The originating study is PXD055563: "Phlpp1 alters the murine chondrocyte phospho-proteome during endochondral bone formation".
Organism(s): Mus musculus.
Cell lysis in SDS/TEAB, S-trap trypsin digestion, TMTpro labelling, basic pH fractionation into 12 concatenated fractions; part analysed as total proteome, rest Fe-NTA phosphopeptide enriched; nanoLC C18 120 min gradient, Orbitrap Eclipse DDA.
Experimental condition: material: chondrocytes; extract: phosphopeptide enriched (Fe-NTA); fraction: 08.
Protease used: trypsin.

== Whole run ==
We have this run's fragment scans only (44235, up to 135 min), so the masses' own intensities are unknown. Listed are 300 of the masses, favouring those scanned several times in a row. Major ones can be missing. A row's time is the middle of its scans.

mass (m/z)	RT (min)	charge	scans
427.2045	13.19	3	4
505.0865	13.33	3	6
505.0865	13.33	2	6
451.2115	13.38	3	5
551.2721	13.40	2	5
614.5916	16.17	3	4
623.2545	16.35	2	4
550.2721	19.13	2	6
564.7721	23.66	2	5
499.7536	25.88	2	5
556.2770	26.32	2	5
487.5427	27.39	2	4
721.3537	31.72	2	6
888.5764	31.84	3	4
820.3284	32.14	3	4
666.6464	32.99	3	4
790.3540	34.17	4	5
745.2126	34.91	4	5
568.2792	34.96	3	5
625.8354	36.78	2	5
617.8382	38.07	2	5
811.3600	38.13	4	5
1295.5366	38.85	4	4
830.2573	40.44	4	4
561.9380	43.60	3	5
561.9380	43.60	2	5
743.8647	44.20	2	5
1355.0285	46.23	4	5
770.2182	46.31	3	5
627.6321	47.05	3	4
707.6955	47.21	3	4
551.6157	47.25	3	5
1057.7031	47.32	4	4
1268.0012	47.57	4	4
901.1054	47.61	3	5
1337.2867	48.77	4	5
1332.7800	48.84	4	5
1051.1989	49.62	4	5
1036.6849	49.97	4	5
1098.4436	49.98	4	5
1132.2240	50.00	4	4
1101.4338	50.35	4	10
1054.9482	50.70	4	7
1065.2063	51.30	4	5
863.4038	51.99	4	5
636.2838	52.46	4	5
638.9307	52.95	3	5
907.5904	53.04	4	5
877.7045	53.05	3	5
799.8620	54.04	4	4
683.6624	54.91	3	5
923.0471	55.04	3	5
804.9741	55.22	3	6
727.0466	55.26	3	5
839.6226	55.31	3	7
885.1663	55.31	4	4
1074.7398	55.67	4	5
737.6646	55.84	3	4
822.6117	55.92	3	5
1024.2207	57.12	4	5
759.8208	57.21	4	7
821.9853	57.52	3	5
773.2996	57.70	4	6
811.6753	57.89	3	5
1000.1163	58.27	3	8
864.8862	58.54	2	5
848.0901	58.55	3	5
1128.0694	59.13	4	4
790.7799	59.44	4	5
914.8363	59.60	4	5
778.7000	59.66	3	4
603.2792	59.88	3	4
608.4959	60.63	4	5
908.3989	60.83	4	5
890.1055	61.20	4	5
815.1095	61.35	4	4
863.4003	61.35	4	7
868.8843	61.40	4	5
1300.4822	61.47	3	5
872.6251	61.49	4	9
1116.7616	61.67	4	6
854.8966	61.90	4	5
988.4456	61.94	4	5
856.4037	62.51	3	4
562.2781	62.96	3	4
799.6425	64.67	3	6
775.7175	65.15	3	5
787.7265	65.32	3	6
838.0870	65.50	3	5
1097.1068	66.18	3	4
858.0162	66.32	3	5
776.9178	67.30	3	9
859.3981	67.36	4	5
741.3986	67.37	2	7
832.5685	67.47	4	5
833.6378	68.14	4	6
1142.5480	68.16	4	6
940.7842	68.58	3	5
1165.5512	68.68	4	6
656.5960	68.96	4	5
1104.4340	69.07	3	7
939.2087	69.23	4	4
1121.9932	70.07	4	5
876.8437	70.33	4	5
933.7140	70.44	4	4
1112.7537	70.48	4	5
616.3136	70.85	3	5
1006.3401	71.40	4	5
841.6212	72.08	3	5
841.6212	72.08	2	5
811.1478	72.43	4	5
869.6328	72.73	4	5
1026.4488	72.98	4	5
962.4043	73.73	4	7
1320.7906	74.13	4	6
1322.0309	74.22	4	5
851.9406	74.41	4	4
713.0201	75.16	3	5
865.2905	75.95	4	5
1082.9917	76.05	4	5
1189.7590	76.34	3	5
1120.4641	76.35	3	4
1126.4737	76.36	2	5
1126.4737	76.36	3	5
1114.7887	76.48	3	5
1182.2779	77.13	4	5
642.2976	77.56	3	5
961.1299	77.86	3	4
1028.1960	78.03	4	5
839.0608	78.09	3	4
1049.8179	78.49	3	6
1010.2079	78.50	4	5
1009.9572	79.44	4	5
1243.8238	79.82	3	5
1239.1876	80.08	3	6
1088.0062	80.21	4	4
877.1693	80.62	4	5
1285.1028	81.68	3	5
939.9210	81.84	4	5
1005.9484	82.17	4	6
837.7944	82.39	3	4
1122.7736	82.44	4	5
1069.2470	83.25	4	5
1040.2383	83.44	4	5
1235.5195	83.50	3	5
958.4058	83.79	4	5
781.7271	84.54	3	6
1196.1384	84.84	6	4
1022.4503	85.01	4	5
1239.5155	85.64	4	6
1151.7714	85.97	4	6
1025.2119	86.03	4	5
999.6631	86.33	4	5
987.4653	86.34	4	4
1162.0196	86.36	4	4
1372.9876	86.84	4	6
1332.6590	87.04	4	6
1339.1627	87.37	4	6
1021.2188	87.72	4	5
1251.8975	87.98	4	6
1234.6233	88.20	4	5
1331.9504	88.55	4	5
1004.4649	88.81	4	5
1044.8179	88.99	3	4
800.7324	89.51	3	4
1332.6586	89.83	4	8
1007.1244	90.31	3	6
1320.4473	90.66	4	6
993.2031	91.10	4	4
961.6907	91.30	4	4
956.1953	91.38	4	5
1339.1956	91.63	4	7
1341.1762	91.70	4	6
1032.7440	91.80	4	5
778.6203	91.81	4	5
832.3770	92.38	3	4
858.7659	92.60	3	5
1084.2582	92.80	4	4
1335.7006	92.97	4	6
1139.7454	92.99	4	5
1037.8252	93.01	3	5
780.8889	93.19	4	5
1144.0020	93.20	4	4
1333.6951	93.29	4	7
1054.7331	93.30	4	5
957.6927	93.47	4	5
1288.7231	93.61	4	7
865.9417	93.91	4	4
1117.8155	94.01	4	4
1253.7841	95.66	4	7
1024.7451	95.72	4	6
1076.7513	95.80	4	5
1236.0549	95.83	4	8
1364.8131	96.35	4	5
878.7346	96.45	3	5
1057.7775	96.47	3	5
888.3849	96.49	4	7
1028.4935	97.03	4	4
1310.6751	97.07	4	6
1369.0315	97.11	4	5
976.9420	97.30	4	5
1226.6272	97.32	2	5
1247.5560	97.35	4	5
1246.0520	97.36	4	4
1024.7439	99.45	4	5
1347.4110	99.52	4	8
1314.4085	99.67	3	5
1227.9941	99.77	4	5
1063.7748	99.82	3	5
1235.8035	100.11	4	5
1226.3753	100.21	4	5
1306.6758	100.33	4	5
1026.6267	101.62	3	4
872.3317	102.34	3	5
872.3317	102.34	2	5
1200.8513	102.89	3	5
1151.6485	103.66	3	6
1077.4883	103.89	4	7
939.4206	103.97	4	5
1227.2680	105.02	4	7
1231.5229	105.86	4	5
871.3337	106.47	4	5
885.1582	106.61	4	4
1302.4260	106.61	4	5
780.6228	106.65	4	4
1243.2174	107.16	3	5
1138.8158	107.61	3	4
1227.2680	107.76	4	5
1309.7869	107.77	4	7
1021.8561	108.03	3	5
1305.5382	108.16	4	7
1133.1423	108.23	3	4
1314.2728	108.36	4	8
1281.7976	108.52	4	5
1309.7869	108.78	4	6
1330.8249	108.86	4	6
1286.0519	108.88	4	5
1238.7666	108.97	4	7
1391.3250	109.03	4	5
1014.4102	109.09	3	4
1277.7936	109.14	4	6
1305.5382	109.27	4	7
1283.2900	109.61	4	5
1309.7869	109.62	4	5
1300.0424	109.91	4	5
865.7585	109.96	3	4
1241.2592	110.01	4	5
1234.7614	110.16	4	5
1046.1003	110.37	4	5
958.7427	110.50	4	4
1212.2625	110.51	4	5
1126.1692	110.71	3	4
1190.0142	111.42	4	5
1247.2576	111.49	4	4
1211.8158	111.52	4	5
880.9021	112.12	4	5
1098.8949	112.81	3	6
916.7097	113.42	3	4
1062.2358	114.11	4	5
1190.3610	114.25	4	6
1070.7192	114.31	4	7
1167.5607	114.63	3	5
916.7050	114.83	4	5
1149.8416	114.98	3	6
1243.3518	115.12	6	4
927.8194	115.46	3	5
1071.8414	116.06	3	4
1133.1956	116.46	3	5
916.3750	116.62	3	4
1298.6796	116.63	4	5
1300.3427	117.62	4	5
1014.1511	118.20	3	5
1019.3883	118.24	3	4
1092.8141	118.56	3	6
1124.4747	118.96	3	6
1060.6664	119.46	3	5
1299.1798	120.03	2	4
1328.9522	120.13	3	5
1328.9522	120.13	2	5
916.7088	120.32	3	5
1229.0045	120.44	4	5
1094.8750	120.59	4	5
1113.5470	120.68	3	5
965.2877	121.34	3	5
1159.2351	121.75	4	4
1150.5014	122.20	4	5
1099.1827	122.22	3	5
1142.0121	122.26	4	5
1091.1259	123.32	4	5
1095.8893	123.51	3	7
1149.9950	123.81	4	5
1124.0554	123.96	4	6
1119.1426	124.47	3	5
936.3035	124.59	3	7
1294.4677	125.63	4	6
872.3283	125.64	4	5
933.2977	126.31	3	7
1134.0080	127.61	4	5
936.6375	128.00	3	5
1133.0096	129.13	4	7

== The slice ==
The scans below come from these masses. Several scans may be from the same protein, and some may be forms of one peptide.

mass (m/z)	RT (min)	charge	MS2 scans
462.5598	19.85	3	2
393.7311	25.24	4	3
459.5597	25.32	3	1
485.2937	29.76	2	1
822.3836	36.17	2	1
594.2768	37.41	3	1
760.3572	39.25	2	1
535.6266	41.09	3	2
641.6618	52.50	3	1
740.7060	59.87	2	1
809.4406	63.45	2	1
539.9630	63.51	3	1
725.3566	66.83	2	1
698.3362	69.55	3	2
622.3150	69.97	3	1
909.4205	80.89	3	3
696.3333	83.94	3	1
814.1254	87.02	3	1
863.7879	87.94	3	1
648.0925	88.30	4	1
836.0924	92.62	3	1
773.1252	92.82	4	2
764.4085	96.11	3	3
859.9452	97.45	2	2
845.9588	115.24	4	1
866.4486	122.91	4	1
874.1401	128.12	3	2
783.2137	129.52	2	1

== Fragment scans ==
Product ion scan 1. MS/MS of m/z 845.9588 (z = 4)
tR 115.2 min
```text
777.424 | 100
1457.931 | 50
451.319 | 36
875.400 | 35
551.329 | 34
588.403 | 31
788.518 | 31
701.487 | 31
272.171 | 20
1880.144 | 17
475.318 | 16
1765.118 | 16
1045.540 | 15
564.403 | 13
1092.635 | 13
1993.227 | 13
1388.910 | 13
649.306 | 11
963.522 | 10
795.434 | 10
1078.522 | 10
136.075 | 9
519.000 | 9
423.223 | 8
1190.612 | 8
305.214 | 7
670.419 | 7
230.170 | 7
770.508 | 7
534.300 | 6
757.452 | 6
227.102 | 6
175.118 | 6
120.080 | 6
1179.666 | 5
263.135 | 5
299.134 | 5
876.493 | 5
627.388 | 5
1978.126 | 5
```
Fragment matches: [(175.118, "y1"), (227.102, "PE internal"), (272.171, "y2"), (305.214, "cleaved tag"), (423.223, "PPID internal"), (475.318, "b2"), (551.329, "y5-H3PO4"), (588.403, "b3"), (649.306, "y5"), (701.487, "b4"), (770.508, "b5-H2O"), (777.424, "y7-H3PO4"), (788.518, "b5"), (875.400, "y7"), (876.493, "y8-H3PO4"), (963.522, "y9-H3PO4"), (1388.910, "b8"), (1457.931, "b9-H3PO4"), (1765.118, "b12-H3PO4"), (1880.144, "b13-H3PO4"), (1978.126, "b13"), (1993.227, "b14-H3PO4")]
Best match: [TMTpro]-GILISPAK[TMTpro]S[Phospho]PPIDLTQSVPEPLS[Phospho]PR, 98%

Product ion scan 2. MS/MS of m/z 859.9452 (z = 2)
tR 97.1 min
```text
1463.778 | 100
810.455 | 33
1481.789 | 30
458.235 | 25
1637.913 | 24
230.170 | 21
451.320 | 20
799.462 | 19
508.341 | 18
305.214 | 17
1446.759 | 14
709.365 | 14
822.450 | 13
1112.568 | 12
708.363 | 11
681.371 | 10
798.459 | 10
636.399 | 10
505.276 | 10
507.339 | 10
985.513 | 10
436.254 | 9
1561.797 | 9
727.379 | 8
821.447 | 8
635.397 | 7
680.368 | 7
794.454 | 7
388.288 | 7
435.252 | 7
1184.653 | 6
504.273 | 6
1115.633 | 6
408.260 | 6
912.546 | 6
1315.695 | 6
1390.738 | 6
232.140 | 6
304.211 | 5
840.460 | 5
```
Fragment matches: [(305.214, "cleaved tag"), (408.260, "a1"), (436.254, "b1"), (451.320, "y1"), (505.276, "b2-H3PO4"), (508.341, "y2"), (636.399, "y3"), (709.365, "b4-H3PO4"), (799.462, "y4"), (822.450, "b5-H3PO4"), (912.546, "y5"), (985.513, "b6-H3PO4")]
Best match: [TMTpro]-MS[Phospho]GFIYQGK[TMTpro], 99%

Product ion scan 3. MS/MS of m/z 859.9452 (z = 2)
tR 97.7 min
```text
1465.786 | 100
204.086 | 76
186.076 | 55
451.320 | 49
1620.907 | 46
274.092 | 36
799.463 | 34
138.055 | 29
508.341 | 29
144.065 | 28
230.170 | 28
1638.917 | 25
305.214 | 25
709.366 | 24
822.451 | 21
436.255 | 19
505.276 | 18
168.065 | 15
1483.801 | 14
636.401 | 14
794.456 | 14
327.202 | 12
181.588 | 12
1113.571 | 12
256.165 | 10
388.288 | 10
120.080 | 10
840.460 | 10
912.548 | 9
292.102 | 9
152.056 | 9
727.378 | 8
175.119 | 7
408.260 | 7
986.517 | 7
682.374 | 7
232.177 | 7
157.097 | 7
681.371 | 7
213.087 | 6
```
Same precursor as scan 2. Recurring here: that scan's b1, y1, y2, y3, y4 and y5.
Fragment matches: [(120.080, "immonium F"), (305.214, "cleaved tag"), (408.260, "a1"), (436.255, "b1"), (451.320, "y1"), (505.276, "b2-H3PO4"), (508.341, "y2"), (636.401, "y3"), (709.366, "b4-H3PO4"), (799.463, "y4"), (822.451, "b5-H3PO4"), (912.548, "y5"), (1113.571, "b7-H3PO4")]
Best match: [TMTpro]-MS[Phospho]GFIYQGK[TMTpro], 99%

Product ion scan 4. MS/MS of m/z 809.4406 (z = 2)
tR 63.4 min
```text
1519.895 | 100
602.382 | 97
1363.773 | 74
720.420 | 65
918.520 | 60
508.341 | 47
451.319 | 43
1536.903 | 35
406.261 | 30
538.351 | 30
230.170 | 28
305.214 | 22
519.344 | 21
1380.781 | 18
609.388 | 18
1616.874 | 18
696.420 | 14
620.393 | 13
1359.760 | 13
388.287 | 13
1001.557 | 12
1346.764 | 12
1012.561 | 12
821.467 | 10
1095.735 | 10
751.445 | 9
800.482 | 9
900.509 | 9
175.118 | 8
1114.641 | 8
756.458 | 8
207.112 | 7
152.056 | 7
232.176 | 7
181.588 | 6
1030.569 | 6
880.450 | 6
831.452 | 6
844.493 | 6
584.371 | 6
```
Fragment matches: [(305.214, "cleaved tag"), (406.261, "b1"), (451.319, "y1"), (508.341, "y2"), (519.344, "b2"), (602.382, "b3-H3PO4"), (720.420, "y4"), (800.482, "b5-H3PO4"), (821.467, "y5"), (880.450, "b5-H2O"), (900.509, "y6-H2O"), (918.520, "y6"), (1001.557, "y7-H3PO4"), (1012.561, "b7-H3PO4"), (1114.641, "y8-H3PO4")]
Best match: [TMTpro]-TLT[Phospho]PTPDGK[TMTpro], 99%

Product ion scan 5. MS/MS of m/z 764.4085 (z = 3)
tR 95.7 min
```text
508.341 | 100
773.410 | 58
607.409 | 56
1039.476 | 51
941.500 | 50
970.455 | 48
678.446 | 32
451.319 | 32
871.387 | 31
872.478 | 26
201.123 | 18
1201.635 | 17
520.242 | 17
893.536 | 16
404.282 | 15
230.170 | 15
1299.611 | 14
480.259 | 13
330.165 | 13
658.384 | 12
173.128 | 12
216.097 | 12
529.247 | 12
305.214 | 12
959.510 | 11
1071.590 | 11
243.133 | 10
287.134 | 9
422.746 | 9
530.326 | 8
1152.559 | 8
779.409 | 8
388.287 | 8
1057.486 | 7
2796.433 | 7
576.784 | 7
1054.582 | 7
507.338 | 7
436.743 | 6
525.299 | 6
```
Fragment matches: [(173.128, "SL-CO internal"), (201.123, "SL internal"), (216.097, "SQ internal"), (243.133, "LE internal"), (287.134, "SQA internal"), (305.214, "cleaved tag"), (330.165, "SLE internal"), (404.282, "b1"), (451.319, "y1"), (508.341, "y2"), (530.326, "b3-H3PO4"), (607.409, "y3"), (658.384, "b4-H3PO4"), (678.446, "y4"), (773.410, "b5-H3PO4"), (871.387, "b5"), (872.478, "b6-H3PO4"), (893.536, "y6"), (959.510, "b7-H3PO4"), (970.455, "b6"), (1039.476, "b7-H2O"), (1057.486, "b7"), (1152.559, "b8-H2O"), (1201.635, "b9-H3PO4"), (1299.611, "b9")]
Best match: [TMTpro]-VGS[Phospho]QDVSLEVSQAVGK[TMTpro], 99%

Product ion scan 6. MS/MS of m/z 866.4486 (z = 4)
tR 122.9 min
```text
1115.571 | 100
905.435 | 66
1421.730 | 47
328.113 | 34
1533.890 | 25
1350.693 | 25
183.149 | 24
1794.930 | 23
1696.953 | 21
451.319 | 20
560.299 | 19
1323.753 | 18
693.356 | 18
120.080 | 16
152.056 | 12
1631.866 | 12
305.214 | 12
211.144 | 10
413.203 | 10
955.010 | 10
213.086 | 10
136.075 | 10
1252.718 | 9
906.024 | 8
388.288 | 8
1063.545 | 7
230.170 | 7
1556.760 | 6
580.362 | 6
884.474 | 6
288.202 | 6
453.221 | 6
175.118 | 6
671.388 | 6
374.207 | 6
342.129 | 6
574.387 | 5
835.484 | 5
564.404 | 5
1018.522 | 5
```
Fragment matches: [(120.080, "immonium F"), (136.075, "immonium Y"), (175.118, "y1"), (183.149, "PI-CO internal"), (211.144, "PI internal"), (213.086, "PD internal"), (288.202, "y2"), (305.214, "cleaved tag"), (328.113, "PDD internal"), (342.129, "PDE internal"), (374.207, "PIY internal"), (453.221, "y7²⁺"), (560.299, "b3-H3PO4"), (693.356, "y5"), (905.435, "y7"), (1018.522, "y8"), (1115.571, "y9"), (1252.718, "b6-H3PO4"), (1323.753, "b7-H3PO4"), (1350.693, "b6"), (1421.730, "b7"), (1533.890, "b9-H3PO4"), (1631.866, "b9"), (1696.953, "b10-H3PO4"), (1794.930, "b10")]
Best match: [TMTpro]-EGS[Phospho]PYK[TMTpro]APIYIPDDIPIPDEFELR, 90%

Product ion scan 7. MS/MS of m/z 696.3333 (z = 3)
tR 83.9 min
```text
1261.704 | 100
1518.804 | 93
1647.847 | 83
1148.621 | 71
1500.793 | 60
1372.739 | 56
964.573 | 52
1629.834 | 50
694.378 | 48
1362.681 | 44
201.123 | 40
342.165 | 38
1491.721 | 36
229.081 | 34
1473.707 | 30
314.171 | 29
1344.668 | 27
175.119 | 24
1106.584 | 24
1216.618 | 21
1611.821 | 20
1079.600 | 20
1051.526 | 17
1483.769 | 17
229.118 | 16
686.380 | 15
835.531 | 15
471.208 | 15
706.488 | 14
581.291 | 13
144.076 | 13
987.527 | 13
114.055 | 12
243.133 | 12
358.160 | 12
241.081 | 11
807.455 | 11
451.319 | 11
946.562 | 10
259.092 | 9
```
Fragment matches: [(114.055, "b1"), (175.119, "y1"), (201.123, "DL-CO internal"), (229.081, "b2"), (229.118, "DL internal"), (241.081, "EE-H2O internal"), (243.133, "LE internal"), (259.092, "EE internal"), (314.171, "a3"), (342.165, "b3"), (358.160, "DLE internal"), (471.208, "b4"), (706.488, "y3"), (835.531, "y4"), (946.562, "y5-H2O"), (964.573, "y5"), (1079.600, "y6"), (1148.621, "y7-H3PO4"), (1261.704, "y8-H3PO4"), (1518.804, "y10-H3PO4"), (1647.847, "y11-H3PO4")]
Best match: [Acetyl]-ADLEEQLS[Phospho]DEEK[TMTpro]VR, 99%

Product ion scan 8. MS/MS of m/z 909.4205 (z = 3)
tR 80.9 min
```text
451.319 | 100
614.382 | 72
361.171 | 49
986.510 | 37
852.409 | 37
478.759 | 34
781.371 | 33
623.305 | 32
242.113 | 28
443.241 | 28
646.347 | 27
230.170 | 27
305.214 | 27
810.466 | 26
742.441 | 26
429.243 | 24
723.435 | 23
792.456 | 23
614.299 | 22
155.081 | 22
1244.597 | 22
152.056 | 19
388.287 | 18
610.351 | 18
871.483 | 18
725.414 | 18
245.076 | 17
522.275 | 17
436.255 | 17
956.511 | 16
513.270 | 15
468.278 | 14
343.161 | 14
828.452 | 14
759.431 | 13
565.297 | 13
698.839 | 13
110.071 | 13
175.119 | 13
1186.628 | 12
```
Fragment matches: [(305.214, "cleaved tag"), (451.319, "y1"), (614.382, "y2"), (646.347, "b4-H3PO4"), (725.414, "y3-NH3"), (742.441, "y3"), (759.431, "b5-H3PO4"), (871.483, "y4"), (986.510, "y5"), (1186.628, "y7")]
Best match: [TMTpro]-TGS[Phospho]NIS[Phospho]GASSDVSLDEQYK[TMTpro], 30%; alternatively [TMTpro]-TGS[Phospho]NISGAS[Phospho]SDVSLDEQYK[TMTpro], 15%; alternatively [TMTpro]-TGS[Phospho]NISGASS[Phospho]DVSLDEQYK[TMTpro], 15%; alternatively [TMTpro]-T[Phospho]GSNIS[Phospho]GASSDVSLDEQYK[TMTpro], 10%

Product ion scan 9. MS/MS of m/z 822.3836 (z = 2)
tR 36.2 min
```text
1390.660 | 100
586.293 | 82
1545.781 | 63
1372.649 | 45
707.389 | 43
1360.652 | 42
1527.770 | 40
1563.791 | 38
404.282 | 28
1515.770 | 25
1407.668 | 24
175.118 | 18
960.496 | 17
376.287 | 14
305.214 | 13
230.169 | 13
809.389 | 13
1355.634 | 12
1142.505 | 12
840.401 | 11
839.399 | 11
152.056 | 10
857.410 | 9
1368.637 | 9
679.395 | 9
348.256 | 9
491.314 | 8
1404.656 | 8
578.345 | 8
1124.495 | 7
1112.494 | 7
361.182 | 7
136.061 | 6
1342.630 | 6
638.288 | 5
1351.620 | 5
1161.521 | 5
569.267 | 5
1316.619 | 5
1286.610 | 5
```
Fragment matches: [(175.118, "y1"), (305.214, "cleaved tag"), (361.182, "y3"), (376.287, "a1"), (404.282, "b1"), (491.314, "b2"), (569.267, "y5-NH3"), (578.345, "b3"), (586.293, "y5"), (679.395, "a4"), (707.389, "b4"), (839.399, "y8-H3PO4"), (840.401, "y8-H3PO4 13C"), (960.496, "b7-H3PO4"), (1142.505, "y11-H3PO4")]
Best match: [TMTpro]-VSSEPSS[Phospho]PQGER, 80%; alternatively [TMTpro]-VSSEPS[Phospho]SPQGER, 15%

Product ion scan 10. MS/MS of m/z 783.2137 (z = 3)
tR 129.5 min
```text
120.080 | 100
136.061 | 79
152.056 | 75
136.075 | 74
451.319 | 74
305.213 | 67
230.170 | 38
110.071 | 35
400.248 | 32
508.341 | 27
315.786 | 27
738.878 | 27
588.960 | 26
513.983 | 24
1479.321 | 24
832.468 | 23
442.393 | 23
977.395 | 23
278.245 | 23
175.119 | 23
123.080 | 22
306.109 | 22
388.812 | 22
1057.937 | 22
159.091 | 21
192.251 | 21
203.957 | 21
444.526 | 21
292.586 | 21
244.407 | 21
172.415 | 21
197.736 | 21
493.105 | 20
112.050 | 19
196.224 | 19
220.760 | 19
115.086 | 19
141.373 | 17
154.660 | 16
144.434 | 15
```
Fragment matches: none made
Best match: no confident match

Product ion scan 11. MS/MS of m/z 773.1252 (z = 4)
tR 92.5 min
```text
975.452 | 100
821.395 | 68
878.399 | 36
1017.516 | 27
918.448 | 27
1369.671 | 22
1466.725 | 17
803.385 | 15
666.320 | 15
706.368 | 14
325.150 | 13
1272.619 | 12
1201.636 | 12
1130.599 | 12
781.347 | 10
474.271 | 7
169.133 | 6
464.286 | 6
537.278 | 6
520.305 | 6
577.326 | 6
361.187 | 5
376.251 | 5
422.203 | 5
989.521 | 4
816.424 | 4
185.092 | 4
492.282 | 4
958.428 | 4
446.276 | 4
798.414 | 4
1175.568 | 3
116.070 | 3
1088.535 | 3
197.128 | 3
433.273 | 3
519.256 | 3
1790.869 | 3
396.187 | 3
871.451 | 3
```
Fragment matches: [(169.133, "PV-CO internal"), (185.092, "PS internal"), (197.128, "PV internal"), (325.150, "y6-NH3²⁺"), (376.251, "b1"), (433.273, "b2"), (492.282, "PPPSI internal"), (520.305, "b3"), (537.278, "y5"), (577.326, "b4"), (666.320, "y6"), (706.368, "b5"), (781.347, "y7"), (803.385, "b6-H2O"), (821.395, "b6"), (878.399, "y8"), (918.448, "b7"), (958.428, "y9-NH3"), (975.452, "y9"), (989.521, "a8"), (1017.516, "b8"), (1088.535, "y10"), (1130.599, "b9"), (1175.568, "y11"), (1201.636, "b10"), (1272.619, "y12"), (1369.671, "y13"), (1466.725, "y14"), (1790.869, "y18-H3PO4")]
Best match: [TMTpro]-AGSGEDPVLAPSGT[Phospho]PPPSIPPDETFGGR, 60%; alternatively [TMTpro]-AGSGEDPVLAPS[Phospho]GTPPPSIPPDETFGGR, 40%

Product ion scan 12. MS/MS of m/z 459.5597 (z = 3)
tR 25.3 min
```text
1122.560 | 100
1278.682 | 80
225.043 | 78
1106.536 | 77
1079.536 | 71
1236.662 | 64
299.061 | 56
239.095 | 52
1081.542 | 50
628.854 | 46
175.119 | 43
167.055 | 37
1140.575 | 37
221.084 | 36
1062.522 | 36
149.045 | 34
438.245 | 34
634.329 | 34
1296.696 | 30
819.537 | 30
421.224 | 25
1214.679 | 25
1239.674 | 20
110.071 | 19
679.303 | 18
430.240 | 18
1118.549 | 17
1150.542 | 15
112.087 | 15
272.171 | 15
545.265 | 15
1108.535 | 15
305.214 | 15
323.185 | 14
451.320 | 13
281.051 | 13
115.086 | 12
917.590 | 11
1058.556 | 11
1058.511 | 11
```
Fragment matches: [(112.087, "immonium R-NH3"), (175.119, "y1"), (305.214, "cleaved tag"), (323.185, "b3-H3PO4²⁺"), (634.329, "y5")]
Best match: [TMTpro]-DRS[Phospho]PQYAR, 90%

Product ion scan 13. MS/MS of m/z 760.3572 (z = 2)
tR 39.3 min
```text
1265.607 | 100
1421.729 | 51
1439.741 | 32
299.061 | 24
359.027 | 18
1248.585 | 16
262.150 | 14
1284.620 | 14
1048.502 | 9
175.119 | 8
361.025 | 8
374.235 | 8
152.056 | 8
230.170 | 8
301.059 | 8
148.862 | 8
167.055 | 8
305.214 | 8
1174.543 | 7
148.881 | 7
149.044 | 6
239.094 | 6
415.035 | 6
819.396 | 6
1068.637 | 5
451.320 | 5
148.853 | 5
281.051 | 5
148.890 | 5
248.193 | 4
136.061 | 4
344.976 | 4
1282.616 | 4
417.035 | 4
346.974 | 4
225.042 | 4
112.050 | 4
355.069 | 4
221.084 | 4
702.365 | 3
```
Fragment matches: [(175.119, "y1"), (262.150, "y2"), (305.214, "cleaved tag"), (819.396, "y9"), (1048.502, "y12")]
Best match: [TMTpro]-S[Phospho]GATGGLSGGESR, 90%

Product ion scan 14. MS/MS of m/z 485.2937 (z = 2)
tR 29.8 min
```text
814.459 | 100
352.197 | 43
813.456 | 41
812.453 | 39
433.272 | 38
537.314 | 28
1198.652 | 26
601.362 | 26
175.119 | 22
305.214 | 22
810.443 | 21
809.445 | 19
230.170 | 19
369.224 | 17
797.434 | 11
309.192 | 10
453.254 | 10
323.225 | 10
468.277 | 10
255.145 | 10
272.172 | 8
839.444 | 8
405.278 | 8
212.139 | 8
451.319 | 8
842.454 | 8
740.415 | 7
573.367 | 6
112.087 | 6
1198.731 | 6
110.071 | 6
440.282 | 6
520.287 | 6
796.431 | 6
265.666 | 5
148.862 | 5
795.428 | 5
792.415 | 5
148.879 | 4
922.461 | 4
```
Fragment matches: [(112.087, "immonium R-NH3"), (175.119, "y1"), (255.145, "y2-NH3"), (272.172, "y2"), (305.214, "cleaved tag"), (352.197, "y3-NH3"), (369.224, "y3"), (573.367, "a4"), (601.362, "b4")]
Best match: [TMTpro]-AAPGPPR, 30%

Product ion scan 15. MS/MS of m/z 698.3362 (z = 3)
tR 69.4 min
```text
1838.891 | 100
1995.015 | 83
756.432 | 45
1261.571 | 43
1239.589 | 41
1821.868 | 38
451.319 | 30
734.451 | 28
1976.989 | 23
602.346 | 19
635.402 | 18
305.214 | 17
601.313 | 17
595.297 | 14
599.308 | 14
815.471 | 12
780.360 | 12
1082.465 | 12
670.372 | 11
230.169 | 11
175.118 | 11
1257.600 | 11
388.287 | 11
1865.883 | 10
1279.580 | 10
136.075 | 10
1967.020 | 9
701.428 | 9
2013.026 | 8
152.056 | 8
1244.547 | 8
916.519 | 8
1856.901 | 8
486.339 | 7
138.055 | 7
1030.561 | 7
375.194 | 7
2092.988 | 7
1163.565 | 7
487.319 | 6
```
Fragment matches: [(175.118, "y1"), (305.214, "cleaved tag"), (486.339, "y4"), (487.319, "b2-H3PO4"), (602.346, "b3-H3PO4"), (701.428, "y6"), (815.471, "y7"), (916.519, "y8"), (1030.561, "y9"), (2092.988, "parent")]
Best match: [TMTpro]-S[Phospho]LDM[Oxidation]TDNTNSQLVVR, 90%

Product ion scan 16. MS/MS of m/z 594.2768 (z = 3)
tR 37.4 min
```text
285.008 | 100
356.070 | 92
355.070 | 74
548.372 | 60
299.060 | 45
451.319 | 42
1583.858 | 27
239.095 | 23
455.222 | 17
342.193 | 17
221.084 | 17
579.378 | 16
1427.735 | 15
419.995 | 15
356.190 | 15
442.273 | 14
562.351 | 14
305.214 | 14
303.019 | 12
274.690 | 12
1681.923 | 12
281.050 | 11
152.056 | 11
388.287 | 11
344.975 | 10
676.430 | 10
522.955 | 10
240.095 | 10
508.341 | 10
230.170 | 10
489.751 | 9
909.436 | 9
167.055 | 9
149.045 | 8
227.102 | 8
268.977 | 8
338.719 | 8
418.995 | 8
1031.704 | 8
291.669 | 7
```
Fragment matches: [(291.669, "b3-H3PO4²⁺"), (305.214, "cleaved tag"), (338.719, "y3²⁺"), (356.190, "b4-H3PO4²⁺"), (442.273, "b1"), (451.319, "y1"), (562.351, "y2-NH3"), (579.378, "y2"), (676.430, "y3")]
Best match: [TMTpro]-HAS[Phospho]EES[Phospho]PQK[TMTpro], 99%

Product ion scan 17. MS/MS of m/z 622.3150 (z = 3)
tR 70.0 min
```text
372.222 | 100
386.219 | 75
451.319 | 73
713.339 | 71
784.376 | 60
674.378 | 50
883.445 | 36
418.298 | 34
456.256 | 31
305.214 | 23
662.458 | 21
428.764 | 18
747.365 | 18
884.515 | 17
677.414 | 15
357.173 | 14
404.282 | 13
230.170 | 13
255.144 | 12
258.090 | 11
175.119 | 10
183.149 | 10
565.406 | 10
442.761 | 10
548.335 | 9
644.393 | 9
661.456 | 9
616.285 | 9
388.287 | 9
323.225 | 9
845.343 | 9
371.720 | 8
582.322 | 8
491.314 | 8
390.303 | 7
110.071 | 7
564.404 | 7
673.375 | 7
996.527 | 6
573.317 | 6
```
Fragment matches: [(175.119, "y1"), (255.144, "y2-NH3"), (305.214, "cleaved tag"), (357.173, "y6²⁺"), (404.282, "b1"), (456.256, "y4"), (491.314, "b2"), (548.335, "b3"), (616.285, "y5"), (674.378, "b5-H3PO4"), (713.339, "y6"), (784.376, "y7"), (883.445, "y8"), (884.515, "b7-H3PO4"), (996.527, "y9")]
Best match: [TMTpro]-VSGGS[Phospho]PLVAPC[Carbamidomethyl]PSPR, 99%

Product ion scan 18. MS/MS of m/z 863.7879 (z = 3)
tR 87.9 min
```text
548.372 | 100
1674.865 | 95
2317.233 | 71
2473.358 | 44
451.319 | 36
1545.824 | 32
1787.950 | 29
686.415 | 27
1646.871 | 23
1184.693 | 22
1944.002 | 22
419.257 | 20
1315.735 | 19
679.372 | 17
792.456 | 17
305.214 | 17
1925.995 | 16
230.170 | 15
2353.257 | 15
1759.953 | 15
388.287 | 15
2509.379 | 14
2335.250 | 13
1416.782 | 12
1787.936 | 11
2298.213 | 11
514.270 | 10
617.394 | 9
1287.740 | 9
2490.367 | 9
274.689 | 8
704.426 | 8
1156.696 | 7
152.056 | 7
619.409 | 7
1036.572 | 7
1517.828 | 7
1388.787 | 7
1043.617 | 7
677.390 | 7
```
Fragment matches: [(274.689, "y2²⁺"), (305.214, "cleaved tag"), (451.319, "y1"), (548.372, "y2"), (617.394, "y3-H3PO4"), (677.390, "b3"), (704.426, "y4-H3PO4"), (1156.696, "a8"), (1184.693, "b8"), (1287.740, "a9"), (1315.735, "b9"), (1388.787, "a10"), (1416.782, "b10"), (1517.828, "a11"), (1545.824, "b11"), (1646.871, "a12"), (1674.865, "b12"), (1759.953, "a13"), (1787.950, "b13"), (1944.002, "b15-H3PO4")]
Best match: [TMTpro]-SERPPTVLMTEELSS[Phospho]PK[TMTpro], 95%; alternatively [TMTpro]-SERPPTVLMTEELS[Phospho]SPK[TMTpro], 5%

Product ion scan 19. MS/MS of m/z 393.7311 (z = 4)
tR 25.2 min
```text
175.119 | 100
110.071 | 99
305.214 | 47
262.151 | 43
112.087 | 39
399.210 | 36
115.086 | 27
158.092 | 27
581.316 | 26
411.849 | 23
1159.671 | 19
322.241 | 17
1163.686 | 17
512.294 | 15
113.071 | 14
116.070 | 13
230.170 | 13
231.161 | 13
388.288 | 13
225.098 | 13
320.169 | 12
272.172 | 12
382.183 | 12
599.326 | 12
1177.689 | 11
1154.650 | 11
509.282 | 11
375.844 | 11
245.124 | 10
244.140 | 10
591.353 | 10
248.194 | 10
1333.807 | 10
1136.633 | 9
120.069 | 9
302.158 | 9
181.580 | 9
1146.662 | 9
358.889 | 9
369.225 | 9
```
Fragment matches: [(110.071, "immonium H"), (112.087, "immonium R-NH3"), (158.092, "y1-NH3"), (175.119, "y1"), (225.098, "HS internal"), (231.161, "b1²⁺"), (244.140, "y2-H2O"), (245.124, "y2-NH3"), (262.151, "y2"), (305.214, "cleaved tag"), (382.183, "y3-NH3"), (399.210, "y3"), (512.294, "y4"), (581.316, "y5-H3PO4")]
Best match: [TMTpro]-RK[TMTpro]S[Phospho]IHSR, 99%

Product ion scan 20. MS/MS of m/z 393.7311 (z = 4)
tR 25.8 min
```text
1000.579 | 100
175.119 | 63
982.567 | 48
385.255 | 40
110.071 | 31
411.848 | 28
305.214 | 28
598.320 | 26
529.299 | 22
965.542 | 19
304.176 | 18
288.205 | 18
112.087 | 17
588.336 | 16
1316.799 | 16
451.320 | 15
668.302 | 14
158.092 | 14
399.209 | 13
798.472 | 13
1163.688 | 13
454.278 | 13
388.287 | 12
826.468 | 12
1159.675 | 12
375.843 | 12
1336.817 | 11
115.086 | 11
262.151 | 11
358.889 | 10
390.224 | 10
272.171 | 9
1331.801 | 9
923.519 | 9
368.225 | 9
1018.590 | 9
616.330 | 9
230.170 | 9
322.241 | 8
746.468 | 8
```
The same precursor as scan 19. Shared peaks include scan 19's y1, y2 and y3.
Fragment matches: [(110.071, "immonium H"), (112.087, "immonium R-NH3"), (158.092, "y1-NH3"), (175.119, "y1"), (262.151, "y2"), (305.214, "cleaved tag"), (399.209, "y3")]
Best match: [TMTpro]-RK[TMTpro]S[Phospho]IHSR, 95%

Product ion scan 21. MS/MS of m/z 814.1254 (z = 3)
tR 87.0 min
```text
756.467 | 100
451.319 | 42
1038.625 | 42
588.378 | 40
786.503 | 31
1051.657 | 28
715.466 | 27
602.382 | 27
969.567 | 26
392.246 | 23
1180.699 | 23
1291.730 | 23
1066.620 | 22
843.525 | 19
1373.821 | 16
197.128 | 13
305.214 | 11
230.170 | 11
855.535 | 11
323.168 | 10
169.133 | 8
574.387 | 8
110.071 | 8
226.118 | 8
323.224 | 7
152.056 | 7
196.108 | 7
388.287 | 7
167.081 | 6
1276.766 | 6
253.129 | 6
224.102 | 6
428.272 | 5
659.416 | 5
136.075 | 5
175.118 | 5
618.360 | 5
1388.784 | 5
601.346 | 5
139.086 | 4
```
Fragment matches: [(110.071, "immonium H"), (169.133, "PV-CO internal"), (197.128, "PV internal"), (226.118, "PQ internal"), (305.214, "cleaved tag"), (392.246, "b1"), (428.272, "y5²⁺"), (451.319, "y1"), (574.387, "a3"), (588.378, "y2"), (601.346, "PVVPAH internal"), (602.382, "b3"), (618.360, "PPQPVV internal"), (659.416, "y3"), (715.466, "b4"), (756.467, "y4"), (786.503, "b5"), (843.525, "b6"), (855.535, "y5"), (969.567, "b8-H3PO4"), (1051.657, "y7"), (1066.620, "b9-H3PO4"), (1276.766, "y9"), (1291.730, "b11-H3PO4"), (1373.821, "y10"), (1388.784, "b12-H3PO4")]
Best match: [TMTpro]-SPLLAGGS[Phospho]PPQPVVPAHK[TMTpro], 99%

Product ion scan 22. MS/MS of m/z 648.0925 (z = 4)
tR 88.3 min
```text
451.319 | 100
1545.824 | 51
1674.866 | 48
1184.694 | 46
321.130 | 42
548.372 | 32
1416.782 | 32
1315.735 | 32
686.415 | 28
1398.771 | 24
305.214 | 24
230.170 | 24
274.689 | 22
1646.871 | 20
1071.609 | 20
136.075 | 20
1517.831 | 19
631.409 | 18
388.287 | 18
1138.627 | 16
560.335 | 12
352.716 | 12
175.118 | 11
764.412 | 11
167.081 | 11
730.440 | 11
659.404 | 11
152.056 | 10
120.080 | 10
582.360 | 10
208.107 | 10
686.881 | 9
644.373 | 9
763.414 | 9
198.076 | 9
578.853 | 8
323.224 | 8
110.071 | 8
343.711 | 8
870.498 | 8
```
The same neutral mass as scan 18, in a different charge state and at about the same time. Shared peaks include scan 18's b8, b9, b10, b11, b12, y1, y2 and y2²⁺.
Fragment matches: [(274.689, "y2²⁺"), (305.214, "cleaved tag"), (352.716, "y4-H3PO4²⁺"), (451.319, "y1"), (548.372, "y2"), (764.412, "b11-H2O²⁺"), (1071.609, "b7"), (1184.694, "b8"), (1315.735, "b9"), (1398.771, "b10-H2O"), (1416.782, "b10"), (1517.831, "a11"), (1545.824, "b11"), (1646.871, "a12"), (1674.866, "b12")]
Best match: [TMTpro]-SERPPTVLMTEELSS[Phospho]PK[TMTpro], 85%; alternatively [TMTpro]-SERPPTVLMTEELS[Phospho]SPK[TMTpro], 15%

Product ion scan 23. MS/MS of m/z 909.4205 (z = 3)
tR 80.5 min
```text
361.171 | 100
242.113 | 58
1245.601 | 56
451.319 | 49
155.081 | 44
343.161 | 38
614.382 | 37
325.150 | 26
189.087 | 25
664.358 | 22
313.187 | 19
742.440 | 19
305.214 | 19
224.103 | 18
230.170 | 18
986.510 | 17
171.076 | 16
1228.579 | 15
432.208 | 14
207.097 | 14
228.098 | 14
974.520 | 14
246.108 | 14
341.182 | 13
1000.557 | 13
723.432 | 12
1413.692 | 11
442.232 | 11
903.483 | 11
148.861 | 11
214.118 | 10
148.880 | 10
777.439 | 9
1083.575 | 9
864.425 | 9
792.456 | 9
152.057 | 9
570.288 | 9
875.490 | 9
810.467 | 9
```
Fragment matches: [(228.098, "ASS-H2O internal"), (246.108, "ASS internal"), (305.214, "cleaved tag"), (451.319, "y1"), (614.382, "y2"), (664.358, "b4"), (742.440, "y3"), (777.439, "b5"), (903.483, "b7-H3PO4"), (974.520, "b8-H3PO4"), (986.510, "y5")]
Best match: [TMTpro]-TGSNIS[Phospho]GASSDVS[Phospho]LDEQYK[TMTpro], 35%; alternatively [TMTpro]-TGSNIS[Phospho]GAS[Phospho]SDVSLDEQYK[TMTpro], 25%; alternatively [TMTpro]-TGSNIS[Phospho]GASS[Phospho]DVSLDEQYK[TMTpro], 25%

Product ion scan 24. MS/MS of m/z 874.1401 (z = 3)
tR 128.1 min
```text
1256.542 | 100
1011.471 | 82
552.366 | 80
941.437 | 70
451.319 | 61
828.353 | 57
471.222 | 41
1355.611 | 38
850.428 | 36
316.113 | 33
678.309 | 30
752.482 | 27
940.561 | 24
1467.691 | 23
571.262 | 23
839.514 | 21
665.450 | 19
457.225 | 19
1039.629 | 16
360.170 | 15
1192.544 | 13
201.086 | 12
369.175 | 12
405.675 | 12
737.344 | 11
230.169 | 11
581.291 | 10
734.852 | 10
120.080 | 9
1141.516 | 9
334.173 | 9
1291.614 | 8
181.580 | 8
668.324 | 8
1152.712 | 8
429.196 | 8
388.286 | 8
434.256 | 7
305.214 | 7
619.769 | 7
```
Fragment matches: [(201.086, "AE internal"), (305.214, "cleaved tag"), (316.113, "AED internal"), (429.196, "IAED internal"), (434.256, "b1"), (451.319, "y1"), (457.225, "EDVI internal"), (552.366, "y2"), (581.291, "b2"), (665.450, "y3"), (668.324, "b3"), (752.482, "y4"), (828.353, "b4"), (839.514, "y5"), (940.561, "y6"), (941.437, "b5"), (1039.629, "y7"), (1141.516, "b7"), (1152.712, "y8"), (1192.544, "b8-CH4SO"), (1256.542, "b8"), (1291.614, "b9-CH4SO"), (1355.611, "b9")]
Best match: [TMTpro]-EM[Oxidation]SC[Carbamidomethyl]IAEDVIIVTSSLTK[TMTpro], 99%

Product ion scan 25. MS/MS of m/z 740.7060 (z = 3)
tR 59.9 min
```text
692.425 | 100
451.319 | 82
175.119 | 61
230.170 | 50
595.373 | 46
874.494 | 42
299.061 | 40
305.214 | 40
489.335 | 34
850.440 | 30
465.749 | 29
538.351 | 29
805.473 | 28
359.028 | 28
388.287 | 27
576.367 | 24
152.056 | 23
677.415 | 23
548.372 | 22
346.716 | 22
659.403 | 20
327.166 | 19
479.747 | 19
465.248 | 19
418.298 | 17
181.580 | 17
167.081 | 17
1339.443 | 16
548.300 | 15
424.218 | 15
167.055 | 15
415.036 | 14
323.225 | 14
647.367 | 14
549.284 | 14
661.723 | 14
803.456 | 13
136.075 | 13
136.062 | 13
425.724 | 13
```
Fragment matches: [(305.214, "cleaved tag"), (346.716, "y4²⁺"), (418.298, "b1"), (451.319, "y1"), (489.335, "b2"), (538.351, "y2"), (548.372, "a3"), (576.367, "b3"), (595.373, "y3"), (659.403, "b4-H2O"), (677.415, "b4"), (692.425, "y4"), (803.456, "y5-NH3"), (805.473, "b5"), (874.494, "b6-H3PO4")]
Best match: [TMTpro]-LASTQS[Phospho]PSEDQPGSK[TMTpro], 95%

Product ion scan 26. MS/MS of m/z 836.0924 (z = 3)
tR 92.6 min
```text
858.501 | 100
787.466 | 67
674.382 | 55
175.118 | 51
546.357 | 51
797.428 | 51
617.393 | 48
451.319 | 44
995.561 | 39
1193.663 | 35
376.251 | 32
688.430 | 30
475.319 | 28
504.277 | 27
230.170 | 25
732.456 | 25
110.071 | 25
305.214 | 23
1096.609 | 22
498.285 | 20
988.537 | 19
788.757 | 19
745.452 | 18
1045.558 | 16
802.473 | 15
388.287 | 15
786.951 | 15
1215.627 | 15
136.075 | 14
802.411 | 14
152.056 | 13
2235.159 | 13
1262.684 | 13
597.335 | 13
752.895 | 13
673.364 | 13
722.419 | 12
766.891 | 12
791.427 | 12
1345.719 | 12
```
Fragment matches: [(110.071, "immonium H"), (175.118, "y1"), (305.214, "cleaved tag"), (376.251, "b1"), (475.319, "b2"), (498.285, "y9²⁺"), (504.277, "y4"), (546.357, "b3"), (597.335, "y11²⁺"), (617.393, "b4"), (674.382, "y6"), (688.430, "b5"), (745.452, "b6"), (787.466, "y7"), (802.473, "b7"), (858.501, "y8"), (988.537, "b9"), (995.561, "y9"), (1045.558, "b10"), (1096.609, "y10"), (1193.663, "y11"), (1215.627, "b12-H3PO4"), (1262.684, "y12-H3PO4")]
Best match: [TMTpro]-AVAAAGGGEGTS[Phospho]PTHALGILTDR, 98%

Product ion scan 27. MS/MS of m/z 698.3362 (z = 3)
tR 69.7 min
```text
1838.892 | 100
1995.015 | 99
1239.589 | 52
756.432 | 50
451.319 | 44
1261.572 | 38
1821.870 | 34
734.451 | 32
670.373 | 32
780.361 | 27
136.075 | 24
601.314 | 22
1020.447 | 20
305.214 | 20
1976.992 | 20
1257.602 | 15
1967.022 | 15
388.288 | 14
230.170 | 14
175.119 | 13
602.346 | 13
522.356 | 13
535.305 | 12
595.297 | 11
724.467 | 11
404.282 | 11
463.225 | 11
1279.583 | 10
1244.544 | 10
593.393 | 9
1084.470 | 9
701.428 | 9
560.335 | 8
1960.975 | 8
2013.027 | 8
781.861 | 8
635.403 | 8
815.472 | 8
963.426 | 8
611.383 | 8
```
The same precursor as scan 15 and at about the same time. Recurring here: that scan's y1, y6 and y7.
Fragment matches: [(175.119, "y1"), (305.214, "cleaved tag"), (602.346, "b3-H3PO4"), (701.428, "y6"), (815.472, "y7")]
Best match: [TMTpro]-S[Phospho]LDM[Oxidation]TDNTNSQLVVR, 85%

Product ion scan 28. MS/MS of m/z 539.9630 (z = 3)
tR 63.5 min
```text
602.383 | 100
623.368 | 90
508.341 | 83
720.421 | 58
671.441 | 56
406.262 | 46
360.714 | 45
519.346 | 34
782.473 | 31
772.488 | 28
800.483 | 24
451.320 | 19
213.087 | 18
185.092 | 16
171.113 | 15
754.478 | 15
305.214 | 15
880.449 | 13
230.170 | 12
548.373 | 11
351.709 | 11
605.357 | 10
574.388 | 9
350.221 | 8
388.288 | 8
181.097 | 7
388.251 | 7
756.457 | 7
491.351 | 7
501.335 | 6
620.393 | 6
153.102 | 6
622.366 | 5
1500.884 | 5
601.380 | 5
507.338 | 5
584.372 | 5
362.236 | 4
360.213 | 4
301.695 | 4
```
The same neutral mass as scan 4, at another charge and at about the same time. The peaks in common include that scan's b1, b2, y1, y2 and y4.
Fragment matches: [(185.092, "PD-CO internal"), (213.087, "PD internal"), (305.214, "cleaved tag"), (351.709, "y4-H2O²⁺"), (360.714, "y4²⁺"), (406.262, "b1"), (451.320, "y1"), (491.351, "a2"), (501.335, "b2-H2O"), (508.341, "y2"), (519.346, "b2"), (602.383, "b3-H3PO4"), (605.357, "y3-H2O"), (623.368, "y3"), (720.421, "y4"), (800.483, "b5-H3PO4"), (880.449, "b5-H2O")]
Best match: [TMTpro]-TLT[Phospho]PTPDGK[TMTpro], 98%

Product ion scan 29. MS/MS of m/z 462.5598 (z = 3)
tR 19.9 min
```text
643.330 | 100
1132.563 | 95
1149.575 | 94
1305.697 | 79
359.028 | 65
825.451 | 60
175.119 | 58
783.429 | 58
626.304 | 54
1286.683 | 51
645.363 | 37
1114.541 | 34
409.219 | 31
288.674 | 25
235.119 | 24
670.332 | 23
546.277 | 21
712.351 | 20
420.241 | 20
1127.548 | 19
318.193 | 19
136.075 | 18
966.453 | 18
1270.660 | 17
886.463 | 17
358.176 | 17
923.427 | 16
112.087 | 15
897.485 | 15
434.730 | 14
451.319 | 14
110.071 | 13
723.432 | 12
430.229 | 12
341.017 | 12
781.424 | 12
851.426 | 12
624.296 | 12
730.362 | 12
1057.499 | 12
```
Fragment matches: [(110.071, "immonium H"), (112.087, "immonium R-NH3"), (136.075, "immonium Y"), (175.119, "y1"), (288.674, "b2²⁺"), (409.219, "y3"), (420.241, "b1"), (434.730, "y7-H3PO4²⁺"), (546.277, "y4"), (626.304, "y5-NH3"), (643.330, "y5"), (645.363, "b3-H3PO4"), (712.351, "y6-H3PO4")]
Best match: [TMTpro]-DRS[Phospho]PHYAR, 99%

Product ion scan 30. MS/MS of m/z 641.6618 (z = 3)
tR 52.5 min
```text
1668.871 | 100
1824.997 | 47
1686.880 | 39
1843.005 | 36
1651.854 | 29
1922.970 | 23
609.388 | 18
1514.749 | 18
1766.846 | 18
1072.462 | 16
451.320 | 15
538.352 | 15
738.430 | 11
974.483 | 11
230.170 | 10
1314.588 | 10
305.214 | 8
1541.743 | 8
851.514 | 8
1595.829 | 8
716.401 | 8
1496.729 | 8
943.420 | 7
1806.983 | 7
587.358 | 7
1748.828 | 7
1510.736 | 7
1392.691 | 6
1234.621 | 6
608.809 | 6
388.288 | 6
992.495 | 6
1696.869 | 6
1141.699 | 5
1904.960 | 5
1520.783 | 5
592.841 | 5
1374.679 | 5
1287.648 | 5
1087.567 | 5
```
Fragment matches: [(305.214, "cleaved tag"), (451.320, "y1"), (538.352, "y2"), (587.358, "b3-H3PO4"), (608.809, "b8-H3PO4²⁺"), (609.388, "y3"), (716.401, "b4-H3PO4"), (738.430, "y4"), (851.514, "y5"), (943.420, "b5"), (974.483, "b6-H3PO4"), (1072.462, "b6"), (1087.567, "b7-H3PO4"), (1287.648, "b9-H3PO4"), (1314.588, "b8"), (1374.679, "b10-H3PO4"), (1922.970, "parent")]
Best match: [TMTpro]-GRS[Phospho]EEELEASK[TMTpro], 99%

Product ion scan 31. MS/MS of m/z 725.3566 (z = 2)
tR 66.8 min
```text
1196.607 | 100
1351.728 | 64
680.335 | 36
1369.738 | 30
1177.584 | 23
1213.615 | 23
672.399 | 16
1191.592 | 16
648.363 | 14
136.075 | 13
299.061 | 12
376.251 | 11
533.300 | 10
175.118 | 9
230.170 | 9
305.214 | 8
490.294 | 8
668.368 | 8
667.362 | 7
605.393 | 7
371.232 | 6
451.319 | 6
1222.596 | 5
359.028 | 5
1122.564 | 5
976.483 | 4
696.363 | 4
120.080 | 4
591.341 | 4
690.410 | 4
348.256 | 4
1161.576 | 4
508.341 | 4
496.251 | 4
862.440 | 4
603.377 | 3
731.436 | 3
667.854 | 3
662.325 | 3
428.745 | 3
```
Fragment matches: [(120.080, "immonium F"), (175.118, "y1"), (305.214, "cleaved tag"), (348.256, "a1"), (376.251, "b1"), (490.294, "b2"), (496.251, "y4"), (603.377, "b3"), (662.325, "y6-H2O"), (672.399, "b4-H3PO4"), (680.335, "y6"), (862.440, "y8-H3PO4"), (976.483, "y9-H3PO4")]
Best match: [TMTpro]-ANLS[Phospho]PSSSFR, 98%

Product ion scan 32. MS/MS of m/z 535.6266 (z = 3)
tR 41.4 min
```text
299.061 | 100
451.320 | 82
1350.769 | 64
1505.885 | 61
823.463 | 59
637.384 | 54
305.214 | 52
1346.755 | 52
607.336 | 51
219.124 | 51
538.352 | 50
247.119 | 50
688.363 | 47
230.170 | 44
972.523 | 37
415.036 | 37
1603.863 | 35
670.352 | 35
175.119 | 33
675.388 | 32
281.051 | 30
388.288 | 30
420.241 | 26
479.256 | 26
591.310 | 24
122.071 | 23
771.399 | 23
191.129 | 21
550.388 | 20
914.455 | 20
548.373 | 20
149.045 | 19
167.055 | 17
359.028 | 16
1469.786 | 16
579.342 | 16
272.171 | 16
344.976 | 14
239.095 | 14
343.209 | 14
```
Fragment matches: none made
Best match: none found

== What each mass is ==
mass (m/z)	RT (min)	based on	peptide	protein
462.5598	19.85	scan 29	[TMTpro]-DRS[Phospho]PHYAR	BC022960 protein (Q8R1X0)
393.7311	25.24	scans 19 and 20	[TMTpro]-RK[TMTpro]S[Phospho]IHSR	Carmil1
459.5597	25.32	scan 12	[TMTpro]-DRS[Phospho]PQYAR	BC022960 protein (Q8R1X0)
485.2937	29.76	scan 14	[TMTpro]-AAPGPPR (only a guess)	Arhgef1 (or a close relative), if the peptide is right
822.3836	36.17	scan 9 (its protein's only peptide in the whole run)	[TMTpro]-VSSEPSS[Phospho]PQGER (site uncertain)	E2f7 (rests on one peptide)
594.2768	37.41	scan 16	[TMTpro]-HAS[Phospho]EES[Phospho]PQK[TMTpro]	Slx4
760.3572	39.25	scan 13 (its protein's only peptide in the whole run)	[TMTpro]-S[Phospho]GATGGLSGGESR	Cenpv (rests on one peptide)
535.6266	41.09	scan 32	no label	-
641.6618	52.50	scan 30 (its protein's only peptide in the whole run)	[TMTpro]-GRS[Phospho]EEELEASK[TMTpro]	Mical3 (rests on one peptide)
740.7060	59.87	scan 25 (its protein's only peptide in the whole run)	[TMTpro]-LASTQS[Phospho]PSEDQPGSK[TMTpro]	Cpap (rests on one peptide)
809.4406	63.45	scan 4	[TMTpro]-TLT[Phospho]PTPDGK[TMTpro]	Arhgef1 (or a close relative)
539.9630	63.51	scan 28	[TMTpro]-TLT[Phospho]PTPDGK[TMTpro]	Arhgef1 (or a close relative)
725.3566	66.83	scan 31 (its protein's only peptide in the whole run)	[TMTpro]-ANLS[Phospho]PSSSFR	Arhgef19 (rests on one peptide)
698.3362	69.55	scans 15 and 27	[TMTpro]-S[Phospho]LDM[Oxidation]TDNTNSQLVVR	Arhgef7
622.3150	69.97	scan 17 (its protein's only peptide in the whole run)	[TMTpro]-VSGGS[Phospho]PLVAPC[Carbamidomethyl]PSPR	Setd6 (rests on one peptide)
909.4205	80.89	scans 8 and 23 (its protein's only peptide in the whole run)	[TMTpro]-TGSNIS[Phospho]GASSDVS[Phospho]LDEQYK[TMTpro] (site uncertain)	Osbp (rests on one peptide)
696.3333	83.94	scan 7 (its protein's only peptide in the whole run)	[Acetyl]-ADLEEQLS[Phospho]DEEK[TMTpro]VR	Capza2 (rests on one peptide)
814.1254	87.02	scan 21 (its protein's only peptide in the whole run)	[TMTpro]-SPLLAGGS[Phospho]PPQPVVPAHK[TMTpro]	Nup35 (rests on one peptide)
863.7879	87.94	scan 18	[TMTpro]-SERPPTVLMTEELSS[Phospho]PK[TMTpro] (site uncertain)	Carmil1
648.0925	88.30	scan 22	[TMTpro]-SERPPTVLMTEELSS[Phospho]PK[TMTpro] (site uncertain)	Carmil1
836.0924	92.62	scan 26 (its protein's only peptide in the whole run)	[TMTpro]-AVAAAGGGEGTS[Phospho]PTHALGILTDR	Ppp1r3f (rests on one peptide)
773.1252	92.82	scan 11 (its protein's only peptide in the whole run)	[TMTpro]-AGSGEDPVLAPSGT[Phospho]PPPSIPPDETFGGR (site uncertain)	Pelp1 (rests on one peptide)
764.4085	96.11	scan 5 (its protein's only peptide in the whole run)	[TMTpro]-VGS[Phospho]QDVSLEVSQAVGK[TMTpro]	Tent4b (rests on one peptide)
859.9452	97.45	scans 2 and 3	[TMTpro]-MS[Phospho]GFIYQGK[TMTpro]	Arhgef7
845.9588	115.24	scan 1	[TMTpro]-GILISPAK[TMTpro]S[Phospho]PPIDLTQSVPEPLS[Phospho]PR	Slx4
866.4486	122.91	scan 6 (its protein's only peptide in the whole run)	[TMTpro]-EGS[Phospho]PYK[TMTpro]APIYIPDDIPIPDEFELR	Mecom (rests on one peptide)
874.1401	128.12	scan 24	[TMTpro]-EM[Oxidation]SC[Carbamidomethyl]IAEDVIIVTSSLTK[TMTpro]	Copg1
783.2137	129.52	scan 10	no label	-

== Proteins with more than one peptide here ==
- Scans 1 and 16: 2 peptides of Structure-specific endonuclease subunit SLX4 (Slx4, Q6P1D7). These scans cover residues 52-60 and 918-942 of its 1565 residues.
- Scans 2, 3, 15 and 27: 2 peptides of Rho guanine nucleotide exchange factor 7 (Arhgef7, Q9ES28). These scans cover residues 155-169 and 496-504 of its 862 residues.
- Scans 12 and 29: 2 peptides of BC022960 protein (Gm15246, Q8R1X0). These scans cover residues 2-9 and 74-81 of its 368 residues.
- Scans 18, 19, 20 and 22: 2 peptides of F-actin-uncapping protein LRRC16A (Carmil1, Q6EDY6). These scans cover residues 925-931 and 1082-1098 of its 1374 residues.